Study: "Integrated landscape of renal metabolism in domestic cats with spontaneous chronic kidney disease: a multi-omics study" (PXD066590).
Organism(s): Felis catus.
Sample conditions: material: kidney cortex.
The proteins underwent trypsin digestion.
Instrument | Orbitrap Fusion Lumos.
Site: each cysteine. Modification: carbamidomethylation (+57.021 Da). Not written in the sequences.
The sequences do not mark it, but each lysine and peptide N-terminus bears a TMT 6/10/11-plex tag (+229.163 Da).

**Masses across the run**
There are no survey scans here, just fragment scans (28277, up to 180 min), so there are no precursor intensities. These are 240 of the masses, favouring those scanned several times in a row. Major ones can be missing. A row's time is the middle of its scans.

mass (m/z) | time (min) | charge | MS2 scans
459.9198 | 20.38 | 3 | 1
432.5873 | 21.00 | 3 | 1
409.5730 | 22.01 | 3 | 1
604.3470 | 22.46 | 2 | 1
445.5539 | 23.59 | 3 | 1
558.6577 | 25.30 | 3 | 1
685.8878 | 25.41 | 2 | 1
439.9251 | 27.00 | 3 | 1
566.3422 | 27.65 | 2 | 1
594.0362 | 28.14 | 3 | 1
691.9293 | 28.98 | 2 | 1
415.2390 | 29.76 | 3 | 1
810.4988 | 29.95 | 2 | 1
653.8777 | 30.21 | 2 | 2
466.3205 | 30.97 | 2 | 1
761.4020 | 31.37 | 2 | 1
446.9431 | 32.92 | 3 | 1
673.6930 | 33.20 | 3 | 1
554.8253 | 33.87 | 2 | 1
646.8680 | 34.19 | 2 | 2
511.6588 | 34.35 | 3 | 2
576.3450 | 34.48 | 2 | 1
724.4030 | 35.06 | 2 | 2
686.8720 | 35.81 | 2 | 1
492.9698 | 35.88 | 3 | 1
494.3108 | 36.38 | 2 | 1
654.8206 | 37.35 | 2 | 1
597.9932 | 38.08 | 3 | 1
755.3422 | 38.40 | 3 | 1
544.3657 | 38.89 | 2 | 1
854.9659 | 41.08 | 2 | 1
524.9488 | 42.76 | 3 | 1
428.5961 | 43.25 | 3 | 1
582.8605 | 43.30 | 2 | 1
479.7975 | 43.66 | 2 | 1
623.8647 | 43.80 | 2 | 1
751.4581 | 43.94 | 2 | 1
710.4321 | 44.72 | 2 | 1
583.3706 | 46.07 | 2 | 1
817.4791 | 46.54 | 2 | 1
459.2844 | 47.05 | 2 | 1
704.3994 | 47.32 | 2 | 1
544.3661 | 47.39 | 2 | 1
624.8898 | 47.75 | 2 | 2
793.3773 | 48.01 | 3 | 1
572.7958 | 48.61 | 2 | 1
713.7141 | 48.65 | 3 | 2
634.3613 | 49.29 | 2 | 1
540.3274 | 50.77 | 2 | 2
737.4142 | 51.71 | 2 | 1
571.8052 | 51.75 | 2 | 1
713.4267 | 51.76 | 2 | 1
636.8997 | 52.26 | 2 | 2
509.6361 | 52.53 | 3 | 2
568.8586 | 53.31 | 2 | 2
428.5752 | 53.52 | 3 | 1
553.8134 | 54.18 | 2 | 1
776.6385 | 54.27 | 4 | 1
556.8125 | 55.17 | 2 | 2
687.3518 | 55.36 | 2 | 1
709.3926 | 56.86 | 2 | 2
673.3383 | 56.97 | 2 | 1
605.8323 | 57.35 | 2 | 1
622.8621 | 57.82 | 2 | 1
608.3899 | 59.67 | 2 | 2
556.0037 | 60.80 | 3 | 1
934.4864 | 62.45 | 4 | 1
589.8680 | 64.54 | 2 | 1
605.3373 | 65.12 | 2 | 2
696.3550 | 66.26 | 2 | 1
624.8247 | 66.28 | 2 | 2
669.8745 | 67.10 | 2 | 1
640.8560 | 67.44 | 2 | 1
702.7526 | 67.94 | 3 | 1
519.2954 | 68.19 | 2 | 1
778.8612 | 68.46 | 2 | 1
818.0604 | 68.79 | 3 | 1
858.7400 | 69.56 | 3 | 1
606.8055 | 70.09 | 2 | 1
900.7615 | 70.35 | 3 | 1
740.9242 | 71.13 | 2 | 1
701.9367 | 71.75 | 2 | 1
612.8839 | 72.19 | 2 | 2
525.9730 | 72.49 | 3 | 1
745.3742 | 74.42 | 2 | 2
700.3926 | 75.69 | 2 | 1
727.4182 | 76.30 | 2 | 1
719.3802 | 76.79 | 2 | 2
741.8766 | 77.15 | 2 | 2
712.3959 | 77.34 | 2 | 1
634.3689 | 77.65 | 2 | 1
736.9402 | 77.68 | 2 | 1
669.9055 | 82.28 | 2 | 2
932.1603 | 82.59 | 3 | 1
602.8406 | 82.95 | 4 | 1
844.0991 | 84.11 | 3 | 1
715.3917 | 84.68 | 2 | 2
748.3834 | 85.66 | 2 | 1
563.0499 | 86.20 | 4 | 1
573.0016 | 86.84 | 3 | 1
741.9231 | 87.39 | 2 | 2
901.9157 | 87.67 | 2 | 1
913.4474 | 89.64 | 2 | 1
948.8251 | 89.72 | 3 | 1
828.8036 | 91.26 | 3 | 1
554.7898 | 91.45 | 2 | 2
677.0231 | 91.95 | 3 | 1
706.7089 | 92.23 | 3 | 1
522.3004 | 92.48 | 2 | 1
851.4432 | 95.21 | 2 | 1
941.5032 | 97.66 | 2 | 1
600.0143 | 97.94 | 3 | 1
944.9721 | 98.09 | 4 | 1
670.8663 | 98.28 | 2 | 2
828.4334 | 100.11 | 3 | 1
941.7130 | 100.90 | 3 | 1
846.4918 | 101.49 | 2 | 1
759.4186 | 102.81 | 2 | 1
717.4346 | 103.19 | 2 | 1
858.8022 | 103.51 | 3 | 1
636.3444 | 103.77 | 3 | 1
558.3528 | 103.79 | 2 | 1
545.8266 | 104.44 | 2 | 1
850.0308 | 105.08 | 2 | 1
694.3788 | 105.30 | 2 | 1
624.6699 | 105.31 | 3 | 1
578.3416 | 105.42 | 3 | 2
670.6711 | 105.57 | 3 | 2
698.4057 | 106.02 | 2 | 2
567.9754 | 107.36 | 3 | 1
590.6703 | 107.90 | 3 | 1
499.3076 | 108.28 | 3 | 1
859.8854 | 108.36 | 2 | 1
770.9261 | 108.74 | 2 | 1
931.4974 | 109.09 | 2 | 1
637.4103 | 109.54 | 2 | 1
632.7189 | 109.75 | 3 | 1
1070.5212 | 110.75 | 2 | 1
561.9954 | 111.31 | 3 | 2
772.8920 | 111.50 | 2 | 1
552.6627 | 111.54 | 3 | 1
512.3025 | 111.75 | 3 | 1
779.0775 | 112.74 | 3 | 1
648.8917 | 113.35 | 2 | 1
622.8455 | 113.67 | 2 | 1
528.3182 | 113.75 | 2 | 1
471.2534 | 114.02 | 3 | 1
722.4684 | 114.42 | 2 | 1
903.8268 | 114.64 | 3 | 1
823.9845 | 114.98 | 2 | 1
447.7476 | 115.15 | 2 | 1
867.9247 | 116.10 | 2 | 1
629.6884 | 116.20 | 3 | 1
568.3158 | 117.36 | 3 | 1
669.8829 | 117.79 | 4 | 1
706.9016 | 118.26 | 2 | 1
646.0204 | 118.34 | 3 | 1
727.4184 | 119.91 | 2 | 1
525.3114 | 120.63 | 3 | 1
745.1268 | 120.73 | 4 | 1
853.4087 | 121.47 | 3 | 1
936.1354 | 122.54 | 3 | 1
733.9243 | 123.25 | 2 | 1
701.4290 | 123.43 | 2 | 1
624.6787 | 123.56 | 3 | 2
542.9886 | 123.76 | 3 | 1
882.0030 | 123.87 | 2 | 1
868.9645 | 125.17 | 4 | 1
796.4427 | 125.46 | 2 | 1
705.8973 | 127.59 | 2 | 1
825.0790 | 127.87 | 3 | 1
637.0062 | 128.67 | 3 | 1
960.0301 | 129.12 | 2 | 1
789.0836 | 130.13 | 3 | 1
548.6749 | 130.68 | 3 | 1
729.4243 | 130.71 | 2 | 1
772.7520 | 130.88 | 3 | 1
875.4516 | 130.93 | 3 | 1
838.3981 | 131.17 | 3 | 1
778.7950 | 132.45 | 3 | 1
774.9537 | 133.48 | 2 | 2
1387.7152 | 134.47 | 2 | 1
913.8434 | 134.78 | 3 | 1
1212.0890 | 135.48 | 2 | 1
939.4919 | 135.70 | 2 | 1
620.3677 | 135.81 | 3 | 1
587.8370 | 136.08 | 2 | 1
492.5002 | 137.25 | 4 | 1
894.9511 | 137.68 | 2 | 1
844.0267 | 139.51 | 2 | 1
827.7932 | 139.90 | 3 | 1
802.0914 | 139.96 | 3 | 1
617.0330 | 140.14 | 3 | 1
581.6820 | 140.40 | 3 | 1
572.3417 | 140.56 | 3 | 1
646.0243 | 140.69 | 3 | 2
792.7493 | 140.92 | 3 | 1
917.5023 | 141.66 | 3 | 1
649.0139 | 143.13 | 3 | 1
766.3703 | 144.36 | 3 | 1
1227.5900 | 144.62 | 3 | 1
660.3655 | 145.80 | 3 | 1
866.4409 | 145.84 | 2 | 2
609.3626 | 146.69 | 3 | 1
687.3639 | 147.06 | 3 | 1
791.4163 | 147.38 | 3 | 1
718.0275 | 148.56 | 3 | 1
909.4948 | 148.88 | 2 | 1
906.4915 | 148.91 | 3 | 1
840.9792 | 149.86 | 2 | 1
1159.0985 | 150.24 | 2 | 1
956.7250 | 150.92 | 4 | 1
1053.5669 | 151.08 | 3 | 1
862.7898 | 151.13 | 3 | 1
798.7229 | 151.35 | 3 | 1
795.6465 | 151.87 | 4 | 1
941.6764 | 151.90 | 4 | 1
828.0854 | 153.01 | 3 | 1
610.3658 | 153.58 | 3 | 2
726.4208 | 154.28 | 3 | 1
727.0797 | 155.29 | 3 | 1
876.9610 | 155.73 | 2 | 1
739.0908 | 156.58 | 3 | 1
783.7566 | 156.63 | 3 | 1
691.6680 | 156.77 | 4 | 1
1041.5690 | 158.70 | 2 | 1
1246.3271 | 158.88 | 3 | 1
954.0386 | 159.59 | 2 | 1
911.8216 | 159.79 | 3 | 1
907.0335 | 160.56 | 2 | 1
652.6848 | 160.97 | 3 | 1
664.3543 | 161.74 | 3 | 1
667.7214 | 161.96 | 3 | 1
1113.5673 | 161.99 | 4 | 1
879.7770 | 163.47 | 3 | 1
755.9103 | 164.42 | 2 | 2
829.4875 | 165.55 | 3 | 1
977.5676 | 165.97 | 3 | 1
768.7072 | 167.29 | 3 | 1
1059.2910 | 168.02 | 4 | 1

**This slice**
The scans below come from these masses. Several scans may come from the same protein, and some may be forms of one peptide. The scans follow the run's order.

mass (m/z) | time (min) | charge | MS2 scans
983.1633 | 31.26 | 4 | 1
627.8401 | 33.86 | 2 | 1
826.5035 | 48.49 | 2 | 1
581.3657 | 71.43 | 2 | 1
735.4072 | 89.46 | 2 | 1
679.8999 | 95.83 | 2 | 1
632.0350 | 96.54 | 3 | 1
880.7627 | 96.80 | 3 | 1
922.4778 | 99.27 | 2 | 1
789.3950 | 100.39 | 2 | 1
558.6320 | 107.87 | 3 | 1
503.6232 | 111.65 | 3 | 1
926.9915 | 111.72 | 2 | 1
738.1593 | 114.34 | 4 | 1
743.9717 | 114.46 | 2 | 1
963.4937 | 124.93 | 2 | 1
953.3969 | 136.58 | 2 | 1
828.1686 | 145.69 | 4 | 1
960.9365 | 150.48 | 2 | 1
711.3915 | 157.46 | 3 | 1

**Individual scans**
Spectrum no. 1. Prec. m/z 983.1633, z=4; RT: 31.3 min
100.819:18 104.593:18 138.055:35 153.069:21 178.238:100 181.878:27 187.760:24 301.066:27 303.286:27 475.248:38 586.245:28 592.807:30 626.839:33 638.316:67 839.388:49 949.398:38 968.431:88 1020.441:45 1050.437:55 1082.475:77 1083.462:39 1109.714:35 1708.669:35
Peak assignments: [(949.40, "y7"), (1020.44, "y8 +A"), (1050.44, "y21²⁺"), (475.25, "b2 +NM"), (638.32, "b3 +Y"), (839.39, "b6 +SGG"), (968.43, "b7 +E"), (1082.48, "b8 +N")]
Top hit: NMYSGGENVQMN(deam)GDTPHDGGHGGGGGGHADCEELQR at M+2
How sure: about even
Close rivals: NMYSGGEN(deam)VQMNGDTPHDGGHGGGGGGHADCEELQR at M+2 [less likely]
Source protein: Anion exchange protein (SLC4A4, A0ABI7XV37), if the peptide is right

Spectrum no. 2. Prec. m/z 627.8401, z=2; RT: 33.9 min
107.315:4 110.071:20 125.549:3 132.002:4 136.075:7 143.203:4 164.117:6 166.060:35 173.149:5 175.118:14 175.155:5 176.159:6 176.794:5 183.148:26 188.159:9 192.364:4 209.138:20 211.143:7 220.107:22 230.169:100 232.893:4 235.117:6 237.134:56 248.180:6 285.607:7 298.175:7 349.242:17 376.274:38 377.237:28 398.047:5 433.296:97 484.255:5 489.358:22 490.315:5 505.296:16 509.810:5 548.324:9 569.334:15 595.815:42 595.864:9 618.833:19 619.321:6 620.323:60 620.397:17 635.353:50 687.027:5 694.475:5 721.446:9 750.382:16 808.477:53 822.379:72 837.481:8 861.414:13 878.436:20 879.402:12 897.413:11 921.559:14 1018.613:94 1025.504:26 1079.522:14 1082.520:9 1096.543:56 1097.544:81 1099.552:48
Peak assignments: [(376.27, "y1 +K"), (433.30, "y2 +G"), (548.32, "y3 +D"), (635.35, "y4 +S"), (750.38, "y5 +D"), (878.44, "y6 +Q"), (377.24, "b1 +F"), (505.30, "b2 +Q"), (620.32, "b3 +D"), (822.38, "b5 +SD"), (879.40, "b6 +G"), (861.41, "y6-NH3"), (349.24, "a1"), (618.83, "parent-H2O²⁺"), (619.32, "parent-NH3²⁺"), (230.17, "intact tag")]
Top hit: FQDSDGK
How sure: almost certain
Source protein: 6-phosphogluconate dehydrogenase, decarboxylating (PGD, A0ABI8A0Y7)

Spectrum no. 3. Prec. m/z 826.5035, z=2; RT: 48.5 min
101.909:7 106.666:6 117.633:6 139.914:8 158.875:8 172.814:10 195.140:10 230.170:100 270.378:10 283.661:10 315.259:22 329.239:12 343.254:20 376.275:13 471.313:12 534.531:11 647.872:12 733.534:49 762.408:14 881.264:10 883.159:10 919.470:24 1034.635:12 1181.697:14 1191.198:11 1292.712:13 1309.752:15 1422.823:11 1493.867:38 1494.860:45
Peak assignments: [(376.28, "y1 +K"), (733.53, "y2 +K"), (1181.70, "y6"), (1309.75, "y7 +Q"), (343.25, "b1 +I"), (471.31, "b2 +Q"), (919.47, "b6"), (315.26, "a1"), (230.17, "intact tag")]
Top hit: IQFEGDKK
How sure: almost certain
Source protein: 6-phosphogluconate dehydrogenase, decarboxylating (PGD, A0ABI8A0Y7)

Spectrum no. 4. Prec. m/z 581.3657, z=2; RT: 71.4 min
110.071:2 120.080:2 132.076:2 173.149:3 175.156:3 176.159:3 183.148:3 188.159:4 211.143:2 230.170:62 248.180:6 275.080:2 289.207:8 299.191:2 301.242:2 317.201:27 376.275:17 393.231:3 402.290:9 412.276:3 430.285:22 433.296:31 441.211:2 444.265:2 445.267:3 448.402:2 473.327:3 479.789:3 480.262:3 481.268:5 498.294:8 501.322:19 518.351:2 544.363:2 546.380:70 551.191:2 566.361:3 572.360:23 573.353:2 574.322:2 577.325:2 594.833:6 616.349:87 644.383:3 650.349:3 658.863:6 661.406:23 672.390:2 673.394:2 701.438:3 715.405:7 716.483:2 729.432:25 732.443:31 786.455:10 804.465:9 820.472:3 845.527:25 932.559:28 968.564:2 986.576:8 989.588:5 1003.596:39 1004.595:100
Peak assignments: [(376.28, "y1 +K"), (433.30, "y2 +G"), (546.38, "y3 +I"), (661.41, "y4 +D"), (732.44, "y5 +A"), (845.53, "y6 +L"), (317.20, "b1 +S"), (430.29, "b2 +L"), (501.32, "b3 +A"), (616.35, "b4 +D"), (729.43, "b5 +I"), (786.46, "b6 +G"), (644.38, "y4-NH3"), (412.28, "b2-H2O"), (289.21, "a1"), (402.29, "a2"), (473.33, "a3"), (701.44, "a5"), (572.36, "parent-H2O²⁺"), (230.17, "intact tag")]
Top hit: SLADIGK
How sure: almost certain
Source protein: Anion exchange protein (SLC4A4, A0ABI7XV37)

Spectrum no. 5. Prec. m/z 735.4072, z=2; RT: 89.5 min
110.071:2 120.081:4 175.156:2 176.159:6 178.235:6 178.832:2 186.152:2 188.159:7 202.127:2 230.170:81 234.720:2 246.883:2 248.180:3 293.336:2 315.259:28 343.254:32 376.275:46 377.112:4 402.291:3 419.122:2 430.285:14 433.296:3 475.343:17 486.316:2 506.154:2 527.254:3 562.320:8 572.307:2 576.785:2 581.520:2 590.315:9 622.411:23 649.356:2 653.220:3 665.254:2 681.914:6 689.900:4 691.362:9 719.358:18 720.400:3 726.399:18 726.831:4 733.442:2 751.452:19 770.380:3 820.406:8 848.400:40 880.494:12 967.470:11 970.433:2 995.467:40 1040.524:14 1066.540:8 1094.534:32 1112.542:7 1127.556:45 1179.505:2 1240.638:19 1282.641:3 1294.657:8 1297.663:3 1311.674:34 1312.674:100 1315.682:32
Peak assignments: [(376.28, "y1 +K"), (475.34, "y2 +V"), (622.41, "y3 +F"), (751.45, "y4 +E"), (880.49, "y5 +E"), (1040.52, "y6 +C"), (1127.56, "y7 +S"), (343.25, "b1 +L"), (430.29, "b2 +S"), (590.32, "b3 +C"), (719.36, "b4 +E"), (848.40, "b5 +E"), (995.47, "b6 +F"), (1094.53, "b7 +V"), (733.44, "y4-H2O"), (572.31, "b3-H2O"), (315.26, "a1"), (402.29, "a2"), (562.32, "a3"), (691.36, "a4"), (820.41, "a5"), (967.47, "a6"), (1066.54, "a7"), (726.40, "parent-H2O²⁺"), (377.11, "internal SCE"), (419.12, "internal CEE"), (506.15, "internal SCEE"), (120.08, "imm(F)"), (230.17, "intact tag")]
Top hit: LSCEEFVK
How sure: almost certain
Source protein: Metallo-beta-lactamase domain-containing protein (ETHE1, A0ABI7Z1N7)

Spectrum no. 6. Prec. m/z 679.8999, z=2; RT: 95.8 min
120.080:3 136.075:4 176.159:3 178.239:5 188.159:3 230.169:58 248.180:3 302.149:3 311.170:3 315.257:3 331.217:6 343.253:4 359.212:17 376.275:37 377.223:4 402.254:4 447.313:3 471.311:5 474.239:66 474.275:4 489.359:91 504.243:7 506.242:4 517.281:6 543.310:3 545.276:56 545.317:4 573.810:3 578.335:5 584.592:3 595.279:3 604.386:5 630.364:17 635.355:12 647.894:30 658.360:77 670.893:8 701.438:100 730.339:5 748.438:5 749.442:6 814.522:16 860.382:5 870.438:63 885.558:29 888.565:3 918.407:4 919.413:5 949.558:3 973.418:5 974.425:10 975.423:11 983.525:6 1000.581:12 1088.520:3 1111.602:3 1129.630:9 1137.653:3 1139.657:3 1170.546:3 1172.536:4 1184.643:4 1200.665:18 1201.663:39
Peak assignments: [(376.28, "y1 +K"), (489.36, "y2 +L"), (604.39, "y3 +D"), (701.44, "y4 +P"), (814.52, "y5 +L"), (885.56, "y6 +A"), (1000.58, "y7 +D"), (359.21, "b1 +E"), (474.24, "b2 +D"), (545.28, "b3 +A"), (658.36, "b4 +L"), (870.44, "b6 +PD"), (983.53, "b7 +L"), (331.22, "a1"), (517.28, "a3"), (630.36, "a4"), (670.89, "parent-H2O²⁺"), (230.17, "intact tag")]
Top hit: EDALPDLK
How sure: almost certain
Source protein: Ig-like domain-containing protein (A0ABI8AF47)

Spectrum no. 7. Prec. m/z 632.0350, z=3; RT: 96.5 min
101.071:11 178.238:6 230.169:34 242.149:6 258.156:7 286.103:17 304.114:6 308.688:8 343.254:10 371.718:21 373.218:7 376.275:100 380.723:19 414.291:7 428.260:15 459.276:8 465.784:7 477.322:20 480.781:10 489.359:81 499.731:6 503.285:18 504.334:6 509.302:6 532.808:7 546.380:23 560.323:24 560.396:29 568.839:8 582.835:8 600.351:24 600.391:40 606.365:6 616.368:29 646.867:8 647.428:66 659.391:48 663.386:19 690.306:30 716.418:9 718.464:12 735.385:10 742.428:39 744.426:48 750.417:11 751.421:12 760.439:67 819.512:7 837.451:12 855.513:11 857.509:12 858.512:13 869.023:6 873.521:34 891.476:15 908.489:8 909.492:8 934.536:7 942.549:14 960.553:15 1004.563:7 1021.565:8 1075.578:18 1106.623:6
Peak assignments: [(376.28, "y1 +K"), (489.36, "y2 +L"), (560.40, "y3 +A"), (647.43, "y4 +S"), (718.46, "y5 +A"), (819.51, "y6 +T"), (934.54, "y7 +D"), (1021.57, "y8 +S"), (459.28, "b2 +TQ"), (560.32, "b3 +T"), (659.39, "b4 +V"), (760.44, "b5 +T"), (873.52, "b6 +I"), (960.55, "b7 +S"), (1075.58, "b8 +D"), (742.43, "b5-H2O"), (855.51, "b6-H2O"), (942.55, "b7-H2O"), (286.10, "internal SDT-H2O"), (304.11, "internal SDT"), (101.07, "imm(Q)"), (230.17, "intact tag")]
Top hit: TQTVTISDTASALK
How sure: almost certain
Source protein: Protein 4.1 (EPB41, A0ABI7ZZM5)
Probable second peptide in the scan: CLLQIQASSGETK (3+, m/z 631.69): y2 477.32, b2 503.29, y3 606.37, b3 616.37, y4 663.39, b4 744.43, y5 750.42, y6 837.45, b5 857.51, y7 908.49

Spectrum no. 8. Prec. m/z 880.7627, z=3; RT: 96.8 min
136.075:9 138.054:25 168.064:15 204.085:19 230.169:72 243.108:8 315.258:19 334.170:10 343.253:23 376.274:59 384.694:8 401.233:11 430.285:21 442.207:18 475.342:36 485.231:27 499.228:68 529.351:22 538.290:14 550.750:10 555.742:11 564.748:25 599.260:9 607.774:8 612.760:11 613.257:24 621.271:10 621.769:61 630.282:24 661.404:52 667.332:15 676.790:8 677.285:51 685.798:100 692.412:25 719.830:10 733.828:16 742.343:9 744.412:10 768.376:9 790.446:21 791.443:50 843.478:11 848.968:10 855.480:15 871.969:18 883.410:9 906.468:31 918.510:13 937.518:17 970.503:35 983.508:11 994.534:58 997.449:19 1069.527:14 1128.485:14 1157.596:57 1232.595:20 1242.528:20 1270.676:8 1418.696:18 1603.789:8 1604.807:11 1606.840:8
Peak assignments: [(376.27, "y1 +K"), (475.34, "y2 +V"), (661.40, "y4 +GE"), (790.45, "y5 +E"), (937.52, "y6 +F"), (994.53, "y7 +G"), (1157.60, "y8 +Y"), (1270.68, "y9 +I"), (401.23, "b2 +GN"), (538.29, "b3 +H"), (667.33, "b4 +E"), (334.17, "b4²⁺"), (768.38, "b5 +T"), (384.69, "b5²⁺"), (883.41, "b6 +D"), (442.21, "b6²⁺"), (997.45, "b7 +N"), (499.23, "b7²⁺"), (1128.49, "b8 +M"), (564.75, "b8²⁺"), (1242.53, "b9 +N"), (621.77, "b9²⁺"), (685.80, "b10²⁺ +Q"), (742.34, "b11²⁺ +I"), (555.74, "b8-H2O²⁺"), (612.76, "b9-H2O²⁺"), (613.26, "b9-NH3²⁺"), (676.79, "b10-H2O²⁺"), (677.29, "b10-NH3²⁺"), (733.83, "b11-NH3²⁺"), (243.11, "internal NQ"), (136.08, "imm(Y)"), (230.17, "intact tag")]
Top hit: GNHETDNMNQIYGFEGEVK
How sure: almost certain
Source protein: Serine/threonine-protein phosphatase (PPP5C, A0ABI8A694)

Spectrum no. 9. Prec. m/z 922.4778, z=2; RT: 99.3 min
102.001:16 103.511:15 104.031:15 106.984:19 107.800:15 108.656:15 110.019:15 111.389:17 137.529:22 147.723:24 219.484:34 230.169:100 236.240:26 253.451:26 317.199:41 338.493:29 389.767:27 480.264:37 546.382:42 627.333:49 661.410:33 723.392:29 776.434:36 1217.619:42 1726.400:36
Peak assignments: [(661.41, "y3 +REK"), (723.39, "b4"), (230.17, "intact tag")]
Top hit: EQHVCQDGREK
How sure: about even
Source protein: Holliday junction recognition protein (HJURP, A0ABI8A8Z4), if the peptide is right

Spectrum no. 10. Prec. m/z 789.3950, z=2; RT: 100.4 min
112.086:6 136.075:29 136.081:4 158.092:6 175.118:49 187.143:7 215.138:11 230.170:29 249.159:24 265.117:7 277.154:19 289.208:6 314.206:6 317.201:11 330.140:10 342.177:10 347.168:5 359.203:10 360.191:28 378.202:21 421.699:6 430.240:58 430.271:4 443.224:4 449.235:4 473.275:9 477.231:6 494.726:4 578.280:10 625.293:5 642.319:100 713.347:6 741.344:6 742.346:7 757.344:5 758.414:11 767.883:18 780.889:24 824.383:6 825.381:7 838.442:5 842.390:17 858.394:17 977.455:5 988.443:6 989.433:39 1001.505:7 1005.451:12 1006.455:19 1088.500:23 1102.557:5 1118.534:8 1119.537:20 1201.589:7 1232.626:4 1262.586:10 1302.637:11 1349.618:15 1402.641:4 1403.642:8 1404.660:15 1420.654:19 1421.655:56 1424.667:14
Peak assignments: [(175.12, "y1 +R"), (347.17, "y3 +GD"), (317.20, "b1 +S"), (477.23, "b2 +C"), (578.28, "b3 +T"), (741.34, "b4 +Y"), (842.39, "b5 +T"), (1005.45, "b6 +Y"), (1118.53, "b7 +L"), (158.09, "y1-NH3"), (330.14, "y3-NH3"), (443.22, "y4-NH3"), (360.19, "y6-NH3²⁺"), (824.38, "b5-H2O"), (289.21, "a1"), (449.24, "a2"), (713.35, "a4"), (977.46, "a6"), (378.20, "internal TYL"), (112.09, "imm(R-NH3)"), (136.08, "imm(Y)"), (230.17, "intact tag")]
Top hit: SCTYTYLLGDR
How sure: almost certain
Source protein: Metallo-beta-lactamase domain-containing protein (ETHE1, A0ABI7Z1N7)

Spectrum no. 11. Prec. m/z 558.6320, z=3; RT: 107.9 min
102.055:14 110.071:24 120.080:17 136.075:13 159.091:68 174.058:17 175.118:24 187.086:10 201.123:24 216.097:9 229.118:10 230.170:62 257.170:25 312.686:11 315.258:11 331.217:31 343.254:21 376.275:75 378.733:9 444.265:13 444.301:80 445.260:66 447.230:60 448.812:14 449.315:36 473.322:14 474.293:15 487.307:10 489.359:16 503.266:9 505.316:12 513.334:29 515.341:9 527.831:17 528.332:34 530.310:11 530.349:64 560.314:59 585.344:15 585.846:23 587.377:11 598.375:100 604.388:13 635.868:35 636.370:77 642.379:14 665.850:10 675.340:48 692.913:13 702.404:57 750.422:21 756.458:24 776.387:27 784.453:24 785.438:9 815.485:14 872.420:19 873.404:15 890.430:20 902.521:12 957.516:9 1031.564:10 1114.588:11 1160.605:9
Peak assignments: [(175.12, "y1 +R"), (447.23, "y4 +SNA"), (560.31, "y5 +I"), (675.34, "y6 +D"), (776.39, "y7 +T"), (890.43, "y8 +N"), (331.22, "b1 +T"), (444.30, "b2 +L"), (598.38, "b4 +PG"), (784.45, "b5 +W"), (872.42, "y8-H2O"), (873.40, "y8-NH3"), (756.46, "a5"), (159.09, "imm(W)"), (230.17, "intact tag")]
Top hit: TLPGWNTDISNAR
How sure: almost certain
Source protein: Adenylosuccinate synthetase isozyme 2 (ADSS2, A0ABI7WL55)
Probable second peptide in the scan: MLLDLSEEHK (3+, m/z 558.32): y1 376.28, b2 474.29, y2 513.33, b3 587.38, y3 642.38, b4 702.40, b5 815.49, b6 902.52, b7 1031.56, b8 1160.61

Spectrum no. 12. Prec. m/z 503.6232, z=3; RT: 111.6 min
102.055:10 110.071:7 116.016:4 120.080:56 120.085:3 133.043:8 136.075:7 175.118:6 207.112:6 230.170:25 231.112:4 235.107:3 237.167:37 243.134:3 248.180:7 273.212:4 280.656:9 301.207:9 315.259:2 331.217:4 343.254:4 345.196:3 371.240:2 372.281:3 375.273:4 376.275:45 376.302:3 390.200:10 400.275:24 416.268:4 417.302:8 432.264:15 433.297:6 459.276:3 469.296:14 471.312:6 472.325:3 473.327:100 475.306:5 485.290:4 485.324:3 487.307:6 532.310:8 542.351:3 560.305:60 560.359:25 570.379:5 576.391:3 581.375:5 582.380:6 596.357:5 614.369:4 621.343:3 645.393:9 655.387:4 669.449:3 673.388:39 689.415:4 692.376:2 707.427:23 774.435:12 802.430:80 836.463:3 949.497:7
Peak assignments: [(376.28, "y1 +K"), (473.33, "y2 +P"), (237.17, "y2²⁺"), (560.36, "y3 +S"), (707.43, "y4 +F"), (836.46, "y5 +E"), (301.21, "b1 +A"), (400.28, "b2 +V"), (560.31, "b3 +C"), (673.39, "b4 +L"), (802.43, "b5 +E"), (949.50, "b6 +F"), (542.35, "y3-H2O"), (689.42, "y4-H2O"), (273.21, "a1"), (372.28, "a2"), (532.31, "a3"), (645.39, "a4"), (774.44, "a5"), (207.11, "internal FS-CO"), (235.11, "internal FS"), (243.13, "internal LE"), (390.20, "internal LEF"), (102.06, "imm(E)"), (120.08, "imm(F)"), (133.04, "imm(C(cam))"), (230.17, "intact tag")]
Top hit: AVCLEFSPK
How sure: almost certain
Source protein: Eukaryotic translation initiation factor 2A (EIF2A, A0ABI7WQC4)

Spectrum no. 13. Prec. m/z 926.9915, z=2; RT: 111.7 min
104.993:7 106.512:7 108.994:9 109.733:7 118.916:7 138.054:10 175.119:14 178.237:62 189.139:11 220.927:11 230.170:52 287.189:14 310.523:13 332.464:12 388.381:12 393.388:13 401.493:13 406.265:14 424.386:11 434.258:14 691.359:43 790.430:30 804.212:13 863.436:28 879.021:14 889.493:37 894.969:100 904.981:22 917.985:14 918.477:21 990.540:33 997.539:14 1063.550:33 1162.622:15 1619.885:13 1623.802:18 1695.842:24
Peak assignments: [(175.12, "y1 +R"), (863.44, "y7"), (1063.55, "y9 +VT"), (1162.62, "y10 +V"), (287.19, "b1 +G"), (434.26, "b2 +F"), (691.36, "b4 +QE"), (790.43, "b5 +V"), (889.49, "b6 +V"), (990.54, "b7 +T"), (406.27, "a2"), (917.99, "parent-H2O²⁺"), (918.48, "parent-NH3²⁺"), (230.17, "intact tag")]
Top hit: GFQEVVTPNIYNSR
How sure: almost certain
Source protein: threonine--tRNA ligase (TARS1, A0ABI7Z6J8)

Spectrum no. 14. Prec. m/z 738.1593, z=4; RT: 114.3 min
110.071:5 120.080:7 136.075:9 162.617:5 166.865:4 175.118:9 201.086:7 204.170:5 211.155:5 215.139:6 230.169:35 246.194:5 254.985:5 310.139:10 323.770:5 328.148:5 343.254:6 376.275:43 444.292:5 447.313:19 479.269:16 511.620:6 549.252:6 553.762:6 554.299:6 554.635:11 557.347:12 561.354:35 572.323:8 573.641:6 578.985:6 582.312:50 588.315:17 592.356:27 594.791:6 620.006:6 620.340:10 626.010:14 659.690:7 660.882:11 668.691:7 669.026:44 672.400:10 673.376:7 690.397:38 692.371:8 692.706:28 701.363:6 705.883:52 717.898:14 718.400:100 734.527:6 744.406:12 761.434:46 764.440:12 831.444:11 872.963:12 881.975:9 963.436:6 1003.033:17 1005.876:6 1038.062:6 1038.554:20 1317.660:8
Peak assignments: [(376.28, "y1 +K"), (447.31, "y2 +A"), (561.35, "y3 +N"), (690.40, "y4 +E"), (761.43, "y5 +A"), (343.25, "b1 +I"), (557.35, "b3 +VD"), (592.36, "b7²⁺"), (660.88, "b8²⁺ +H"), (718.40, "b9²⁺ +D"), (479.27, "b9³⁺"), (511.62, "b10³⁺ +P"), (831.44, "b11²⁺ +E"), (554.64, "b11³⁺"), (881.98, "b12²⁺ +T"), (588.32, "b12³⁺"), (626.01, "b13³⁺ +L"), (1003.03, "b14²⁺ +E"), (669.03, "b14³⁺"), (1038.55, "b15²⁺ +A"), (692.71, "b15³⁺"), (673.38, "y4-NH3"), (744.41, "y5-NH3"), (872.96, "b12-H2O²⁺"), (201.09, "internal EA"), (215.14, "internal TL"), (310.14, "internal PET-H2O"), (328.15, "internal PET"), (110.07, "imm(H)"), (230.17, "intact tag")]
Top hit: IVDKPGDHDPETLEAIAENAK
How sure: almost certain
Source protein: tRNA nucleotidyl transferase 1 (TRNT1, A0ABI7W1L8)

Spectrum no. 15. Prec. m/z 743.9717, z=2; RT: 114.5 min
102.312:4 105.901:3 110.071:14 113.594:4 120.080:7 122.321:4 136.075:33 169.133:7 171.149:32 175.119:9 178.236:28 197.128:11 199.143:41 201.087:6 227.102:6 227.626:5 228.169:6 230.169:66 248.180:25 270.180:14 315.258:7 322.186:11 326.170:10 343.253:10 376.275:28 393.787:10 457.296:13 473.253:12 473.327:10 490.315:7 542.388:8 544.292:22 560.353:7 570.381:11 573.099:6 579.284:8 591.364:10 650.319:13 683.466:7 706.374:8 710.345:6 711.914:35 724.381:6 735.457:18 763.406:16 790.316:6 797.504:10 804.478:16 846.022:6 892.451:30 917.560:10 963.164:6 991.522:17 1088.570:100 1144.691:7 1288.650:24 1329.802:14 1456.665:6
Peak assignments: [(376.28, "y1 +K"), (490.32, "y2 +N"), (591.36, "y3 +T"), (804.48, "y5 +NV"), (917.56, "y6 +I"), (1144.69, "y8 +NI"), (343.25, "b1 +I"), (457.30, "b2 +N"), (570.38, "b3 +I"), (683.47, "b4 +I"), (797.50, "b5 +N"), (315.26, "a1"), (542.39, "a3"), (735.46, "parent-NH3²⁺"), (230.17, "intact tag")]
Top hit: INIINVTNK
How sure: almost certain
Source protein: Eukaryotic translation initiation factor 2A (EIF2A, A0ABI7WQC4)

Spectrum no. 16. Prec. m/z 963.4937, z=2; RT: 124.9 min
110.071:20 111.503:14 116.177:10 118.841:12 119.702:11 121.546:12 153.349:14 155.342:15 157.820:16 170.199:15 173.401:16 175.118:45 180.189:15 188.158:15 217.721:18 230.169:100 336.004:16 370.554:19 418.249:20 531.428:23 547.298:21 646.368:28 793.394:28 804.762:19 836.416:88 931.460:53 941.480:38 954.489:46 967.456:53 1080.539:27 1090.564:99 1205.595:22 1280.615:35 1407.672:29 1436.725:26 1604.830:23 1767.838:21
Peak assignments: [(175.12, "y1 +R"), (547.30, "y5"), (646.37, "y6 +V"), (1090.56, "y10"), (1205.60, "y11 +D"), (1407.67, "y13 +TT"), (418.25, "b2 +ST"), (836.42, "b6"), (967.46, "b7 +M"), (1080.54, "b8 +I"), (1280.62, "b10 +AE"), (1436.73, "b12 +VG"), (954.49, "parent-H2O²⁺"), (230.17, "intact tag")]
Top hit: STTTTDMIAEVGPAFR
How sure: almost certain
Source protein: ATP-dependent (S)-NAD(P)H-hydrate dehydratase (CARKD, A0ABI7WHA6)

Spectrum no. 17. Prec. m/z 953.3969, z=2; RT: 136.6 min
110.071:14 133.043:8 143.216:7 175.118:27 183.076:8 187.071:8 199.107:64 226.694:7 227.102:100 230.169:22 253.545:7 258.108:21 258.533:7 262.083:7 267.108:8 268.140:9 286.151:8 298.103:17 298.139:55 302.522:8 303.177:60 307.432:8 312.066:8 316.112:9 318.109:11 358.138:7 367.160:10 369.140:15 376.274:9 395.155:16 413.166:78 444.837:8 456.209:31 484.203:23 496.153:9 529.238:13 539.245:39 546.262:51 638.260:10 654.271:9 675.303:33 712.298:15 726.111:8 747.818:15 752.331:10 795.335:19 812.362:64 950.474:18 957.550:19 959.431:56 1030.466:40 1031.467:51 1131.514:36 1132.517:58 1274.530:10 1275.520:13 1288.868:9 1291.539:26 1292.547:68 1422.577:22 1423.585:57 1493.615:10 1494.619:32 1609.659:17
Peak assignments: nothing assigned
Top hit: unknown

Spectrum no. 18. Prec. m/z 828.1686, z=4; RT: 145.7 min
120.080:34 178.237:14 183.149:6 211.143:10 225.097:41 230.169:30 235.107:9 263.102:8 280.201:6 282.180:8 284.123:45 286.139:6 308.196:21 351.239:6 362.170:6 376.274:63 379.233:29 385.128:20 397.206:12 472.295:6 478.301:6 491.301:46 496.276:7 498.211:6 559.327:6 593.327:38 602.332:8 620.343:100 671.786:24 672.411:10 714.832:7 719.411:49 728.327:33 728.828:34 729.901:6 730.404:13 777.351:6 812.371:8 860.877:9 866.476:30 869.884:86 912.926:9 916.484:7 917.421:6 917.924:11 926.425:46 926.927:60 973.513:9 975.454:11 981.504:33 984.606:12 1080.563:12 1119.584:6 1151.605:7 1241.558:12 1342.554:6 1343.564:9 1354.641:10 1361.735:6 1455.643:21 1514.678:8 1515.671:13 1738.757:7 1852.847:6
Peak assignments: nothing assigned
Top hit: unassigned

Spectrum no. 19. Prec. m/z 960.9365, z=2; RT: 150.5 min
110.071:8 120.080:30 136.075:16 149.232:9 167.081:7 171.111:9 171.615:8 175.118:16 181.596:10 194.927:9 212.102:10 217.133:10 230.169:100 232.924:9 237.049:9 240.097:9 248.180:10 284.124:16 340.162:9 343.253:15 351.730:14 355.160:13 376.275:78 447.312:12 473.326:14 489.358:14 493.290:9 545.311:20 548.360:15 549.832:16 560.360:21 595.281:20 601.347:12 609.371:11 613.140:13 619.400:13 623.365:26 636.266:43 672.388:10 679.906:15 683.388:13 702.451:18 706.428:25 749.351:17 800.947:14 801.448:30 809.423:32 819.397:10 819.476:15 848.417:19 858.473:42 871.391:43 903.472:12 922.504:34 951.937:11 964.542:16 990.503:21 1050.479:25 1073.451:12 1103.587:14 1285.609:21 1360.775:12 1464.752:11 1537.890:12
Peak assignments: [(175.12, "y1 +R"), (595.28, "y5"), (871.39, "y7 +FE"), (1073.45, "y9 +SD"), (1285.61, "y11 +LV"), (636.27, "b3 +MCD"), (749.35, "b4 +L"), (848.42, "b5 +V"), (1050.48, "b7 +SD"), (951.94, "parent-H2O²⁺"), (120.08, "imm(F)"), (230.17, "intact tag")]
Top hit: MCDLVSDFEGFSER
How sure: highly likely
Source protein: Adenylosuccinate synthetase isozyme 2 (ADSS2, A0ABI7WL55)

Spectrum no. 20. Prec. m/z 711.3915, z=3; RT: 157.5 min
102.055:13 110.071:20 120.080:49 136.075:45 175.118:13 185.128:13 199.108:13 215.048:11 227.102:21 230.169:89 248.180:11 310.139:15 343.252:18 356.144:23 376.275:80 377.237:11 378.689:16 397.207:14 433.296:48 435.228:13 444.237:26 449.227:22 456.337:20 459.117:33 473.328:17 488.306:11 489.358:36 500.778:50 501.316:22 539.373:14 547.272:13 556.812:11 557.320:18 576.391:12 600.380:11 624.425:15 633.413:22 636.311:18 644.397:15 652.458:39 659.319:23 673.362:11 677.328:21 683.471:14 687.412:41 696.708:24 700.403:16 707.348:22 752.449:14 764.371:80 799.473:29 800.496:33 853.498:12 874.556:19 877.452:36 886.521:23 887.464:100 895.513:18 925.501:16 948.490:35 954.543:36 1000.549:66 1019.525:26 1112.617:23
Peak assignments: [(175.12, "y1 +R"), (636.31, "y5"), (707.35, "y6 +A"), (764.37, "y7 +G"), (877.45, "y8 +L"), (948.49, "y9 +A"), (1019.53, "y10 +A"), (677.33, "b5"), (887.46, "b7 +PL"), (1000.55, "b8 +L"), (659.32, "b5-H2O"), (230.17, "intact tag")]
Top hit: TN(deam)GSSPLLLAALGACSLTR
How sure: highly likely
Source protein: ATP-dependent (S)-NAD(P)H-hydrate dehydratase (CARKD, A0ABI7WHA6)

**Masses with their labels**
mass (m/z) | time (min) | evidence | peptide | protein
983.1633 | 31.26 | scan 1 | NMYSGGENVQMN(deam)GDTPHDGGHGGGGGGHADCEELQR at M+2 (uncertain) | SLC4A4, if the peptide is right
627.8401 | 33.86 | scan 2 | FQDSDGK | PGD
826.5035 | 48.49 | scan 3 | IQFEGDKK | PGD
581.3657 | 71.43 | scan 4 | SLADIGK | SLC4A4
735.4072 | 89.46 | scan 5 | LSCEEFVK | ETHE1
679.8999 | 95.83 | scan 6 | EDALPDLK | Ig-like domain-containing protein (A0ABI8AF47)
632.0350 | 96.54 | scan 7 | TQTVTISDTASALK | EPB41
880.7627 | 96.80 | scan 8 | GNHETDNMNQIYGFEGEVK | PPP5C
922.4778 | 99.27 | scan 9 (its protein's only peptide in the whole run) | EQHVCQDGREK (only a guess) | HJURP, if the peptide is right (rests on one peptide)
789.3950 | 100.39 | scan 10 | SCTYTYLLGDR | ETHE1
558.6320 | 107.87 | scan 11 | TLPGWNTDISNAR | ADSS2
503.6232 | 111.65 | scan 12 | AVCLEFSPK | EIF2A
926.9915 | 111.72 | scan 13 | GFQEVVTPNIYNSR | TARS1
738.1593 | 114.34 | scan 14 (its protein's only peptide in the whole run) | IVDKPGDHDPETLEAIAENAK | TRNT1 (rests on one peptide)
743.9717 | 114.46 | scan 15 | INIINVTNK | EIF2A
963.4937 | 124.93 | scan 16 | STTTTDMIAEVGPAFR | CARKD
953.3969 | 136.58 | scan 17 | no label | -
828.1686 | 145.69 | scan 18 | no label | -
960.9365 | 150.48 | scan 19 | MCDLVSDFEGFSER | ADSS2
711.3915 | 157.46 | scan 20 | TN(deam)GSSPLLLAALGACSLTR | CARKD

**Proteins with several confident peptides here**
- Scans 2 and 3: 2 peptides of 6-phosphogluconate dehydrogenase, decarboxylating (PGD, A0ABI8A0Y7). These scans cover residues 242-248 and 310-317 of its 483 residues.
- Scans 5 and 10: 2 peptides of Metallo-beta-lactamase domain-containing protein (ETHE1, A0ABI7Z1N7). These scans cover residues 33-43 and 217-224 of its 254 residues.
- Scans 11 and 19: 2 peptides of Adenylosuccinate synthetase isozyme 2 (ADSS2, A0ABI7WL55). These scans cover residues 181-194 and 404-416 of its 456 residues.
- Scans 12 and 15: 2 peptides of Eukaryotic translation initiation factor 2A (EIF2A, A0ABI7WQC4). These scans cover residues 67-75 and 86-94 of its 593 residues.
- Scans 16 and 20: 2 peptides of ATP-dependent (S)-NAD(P)H-hydrate dehydratase (CARKD, A0ABI7WHA6). These scans cover residues 267-285 and 298-313 of its 318 residues.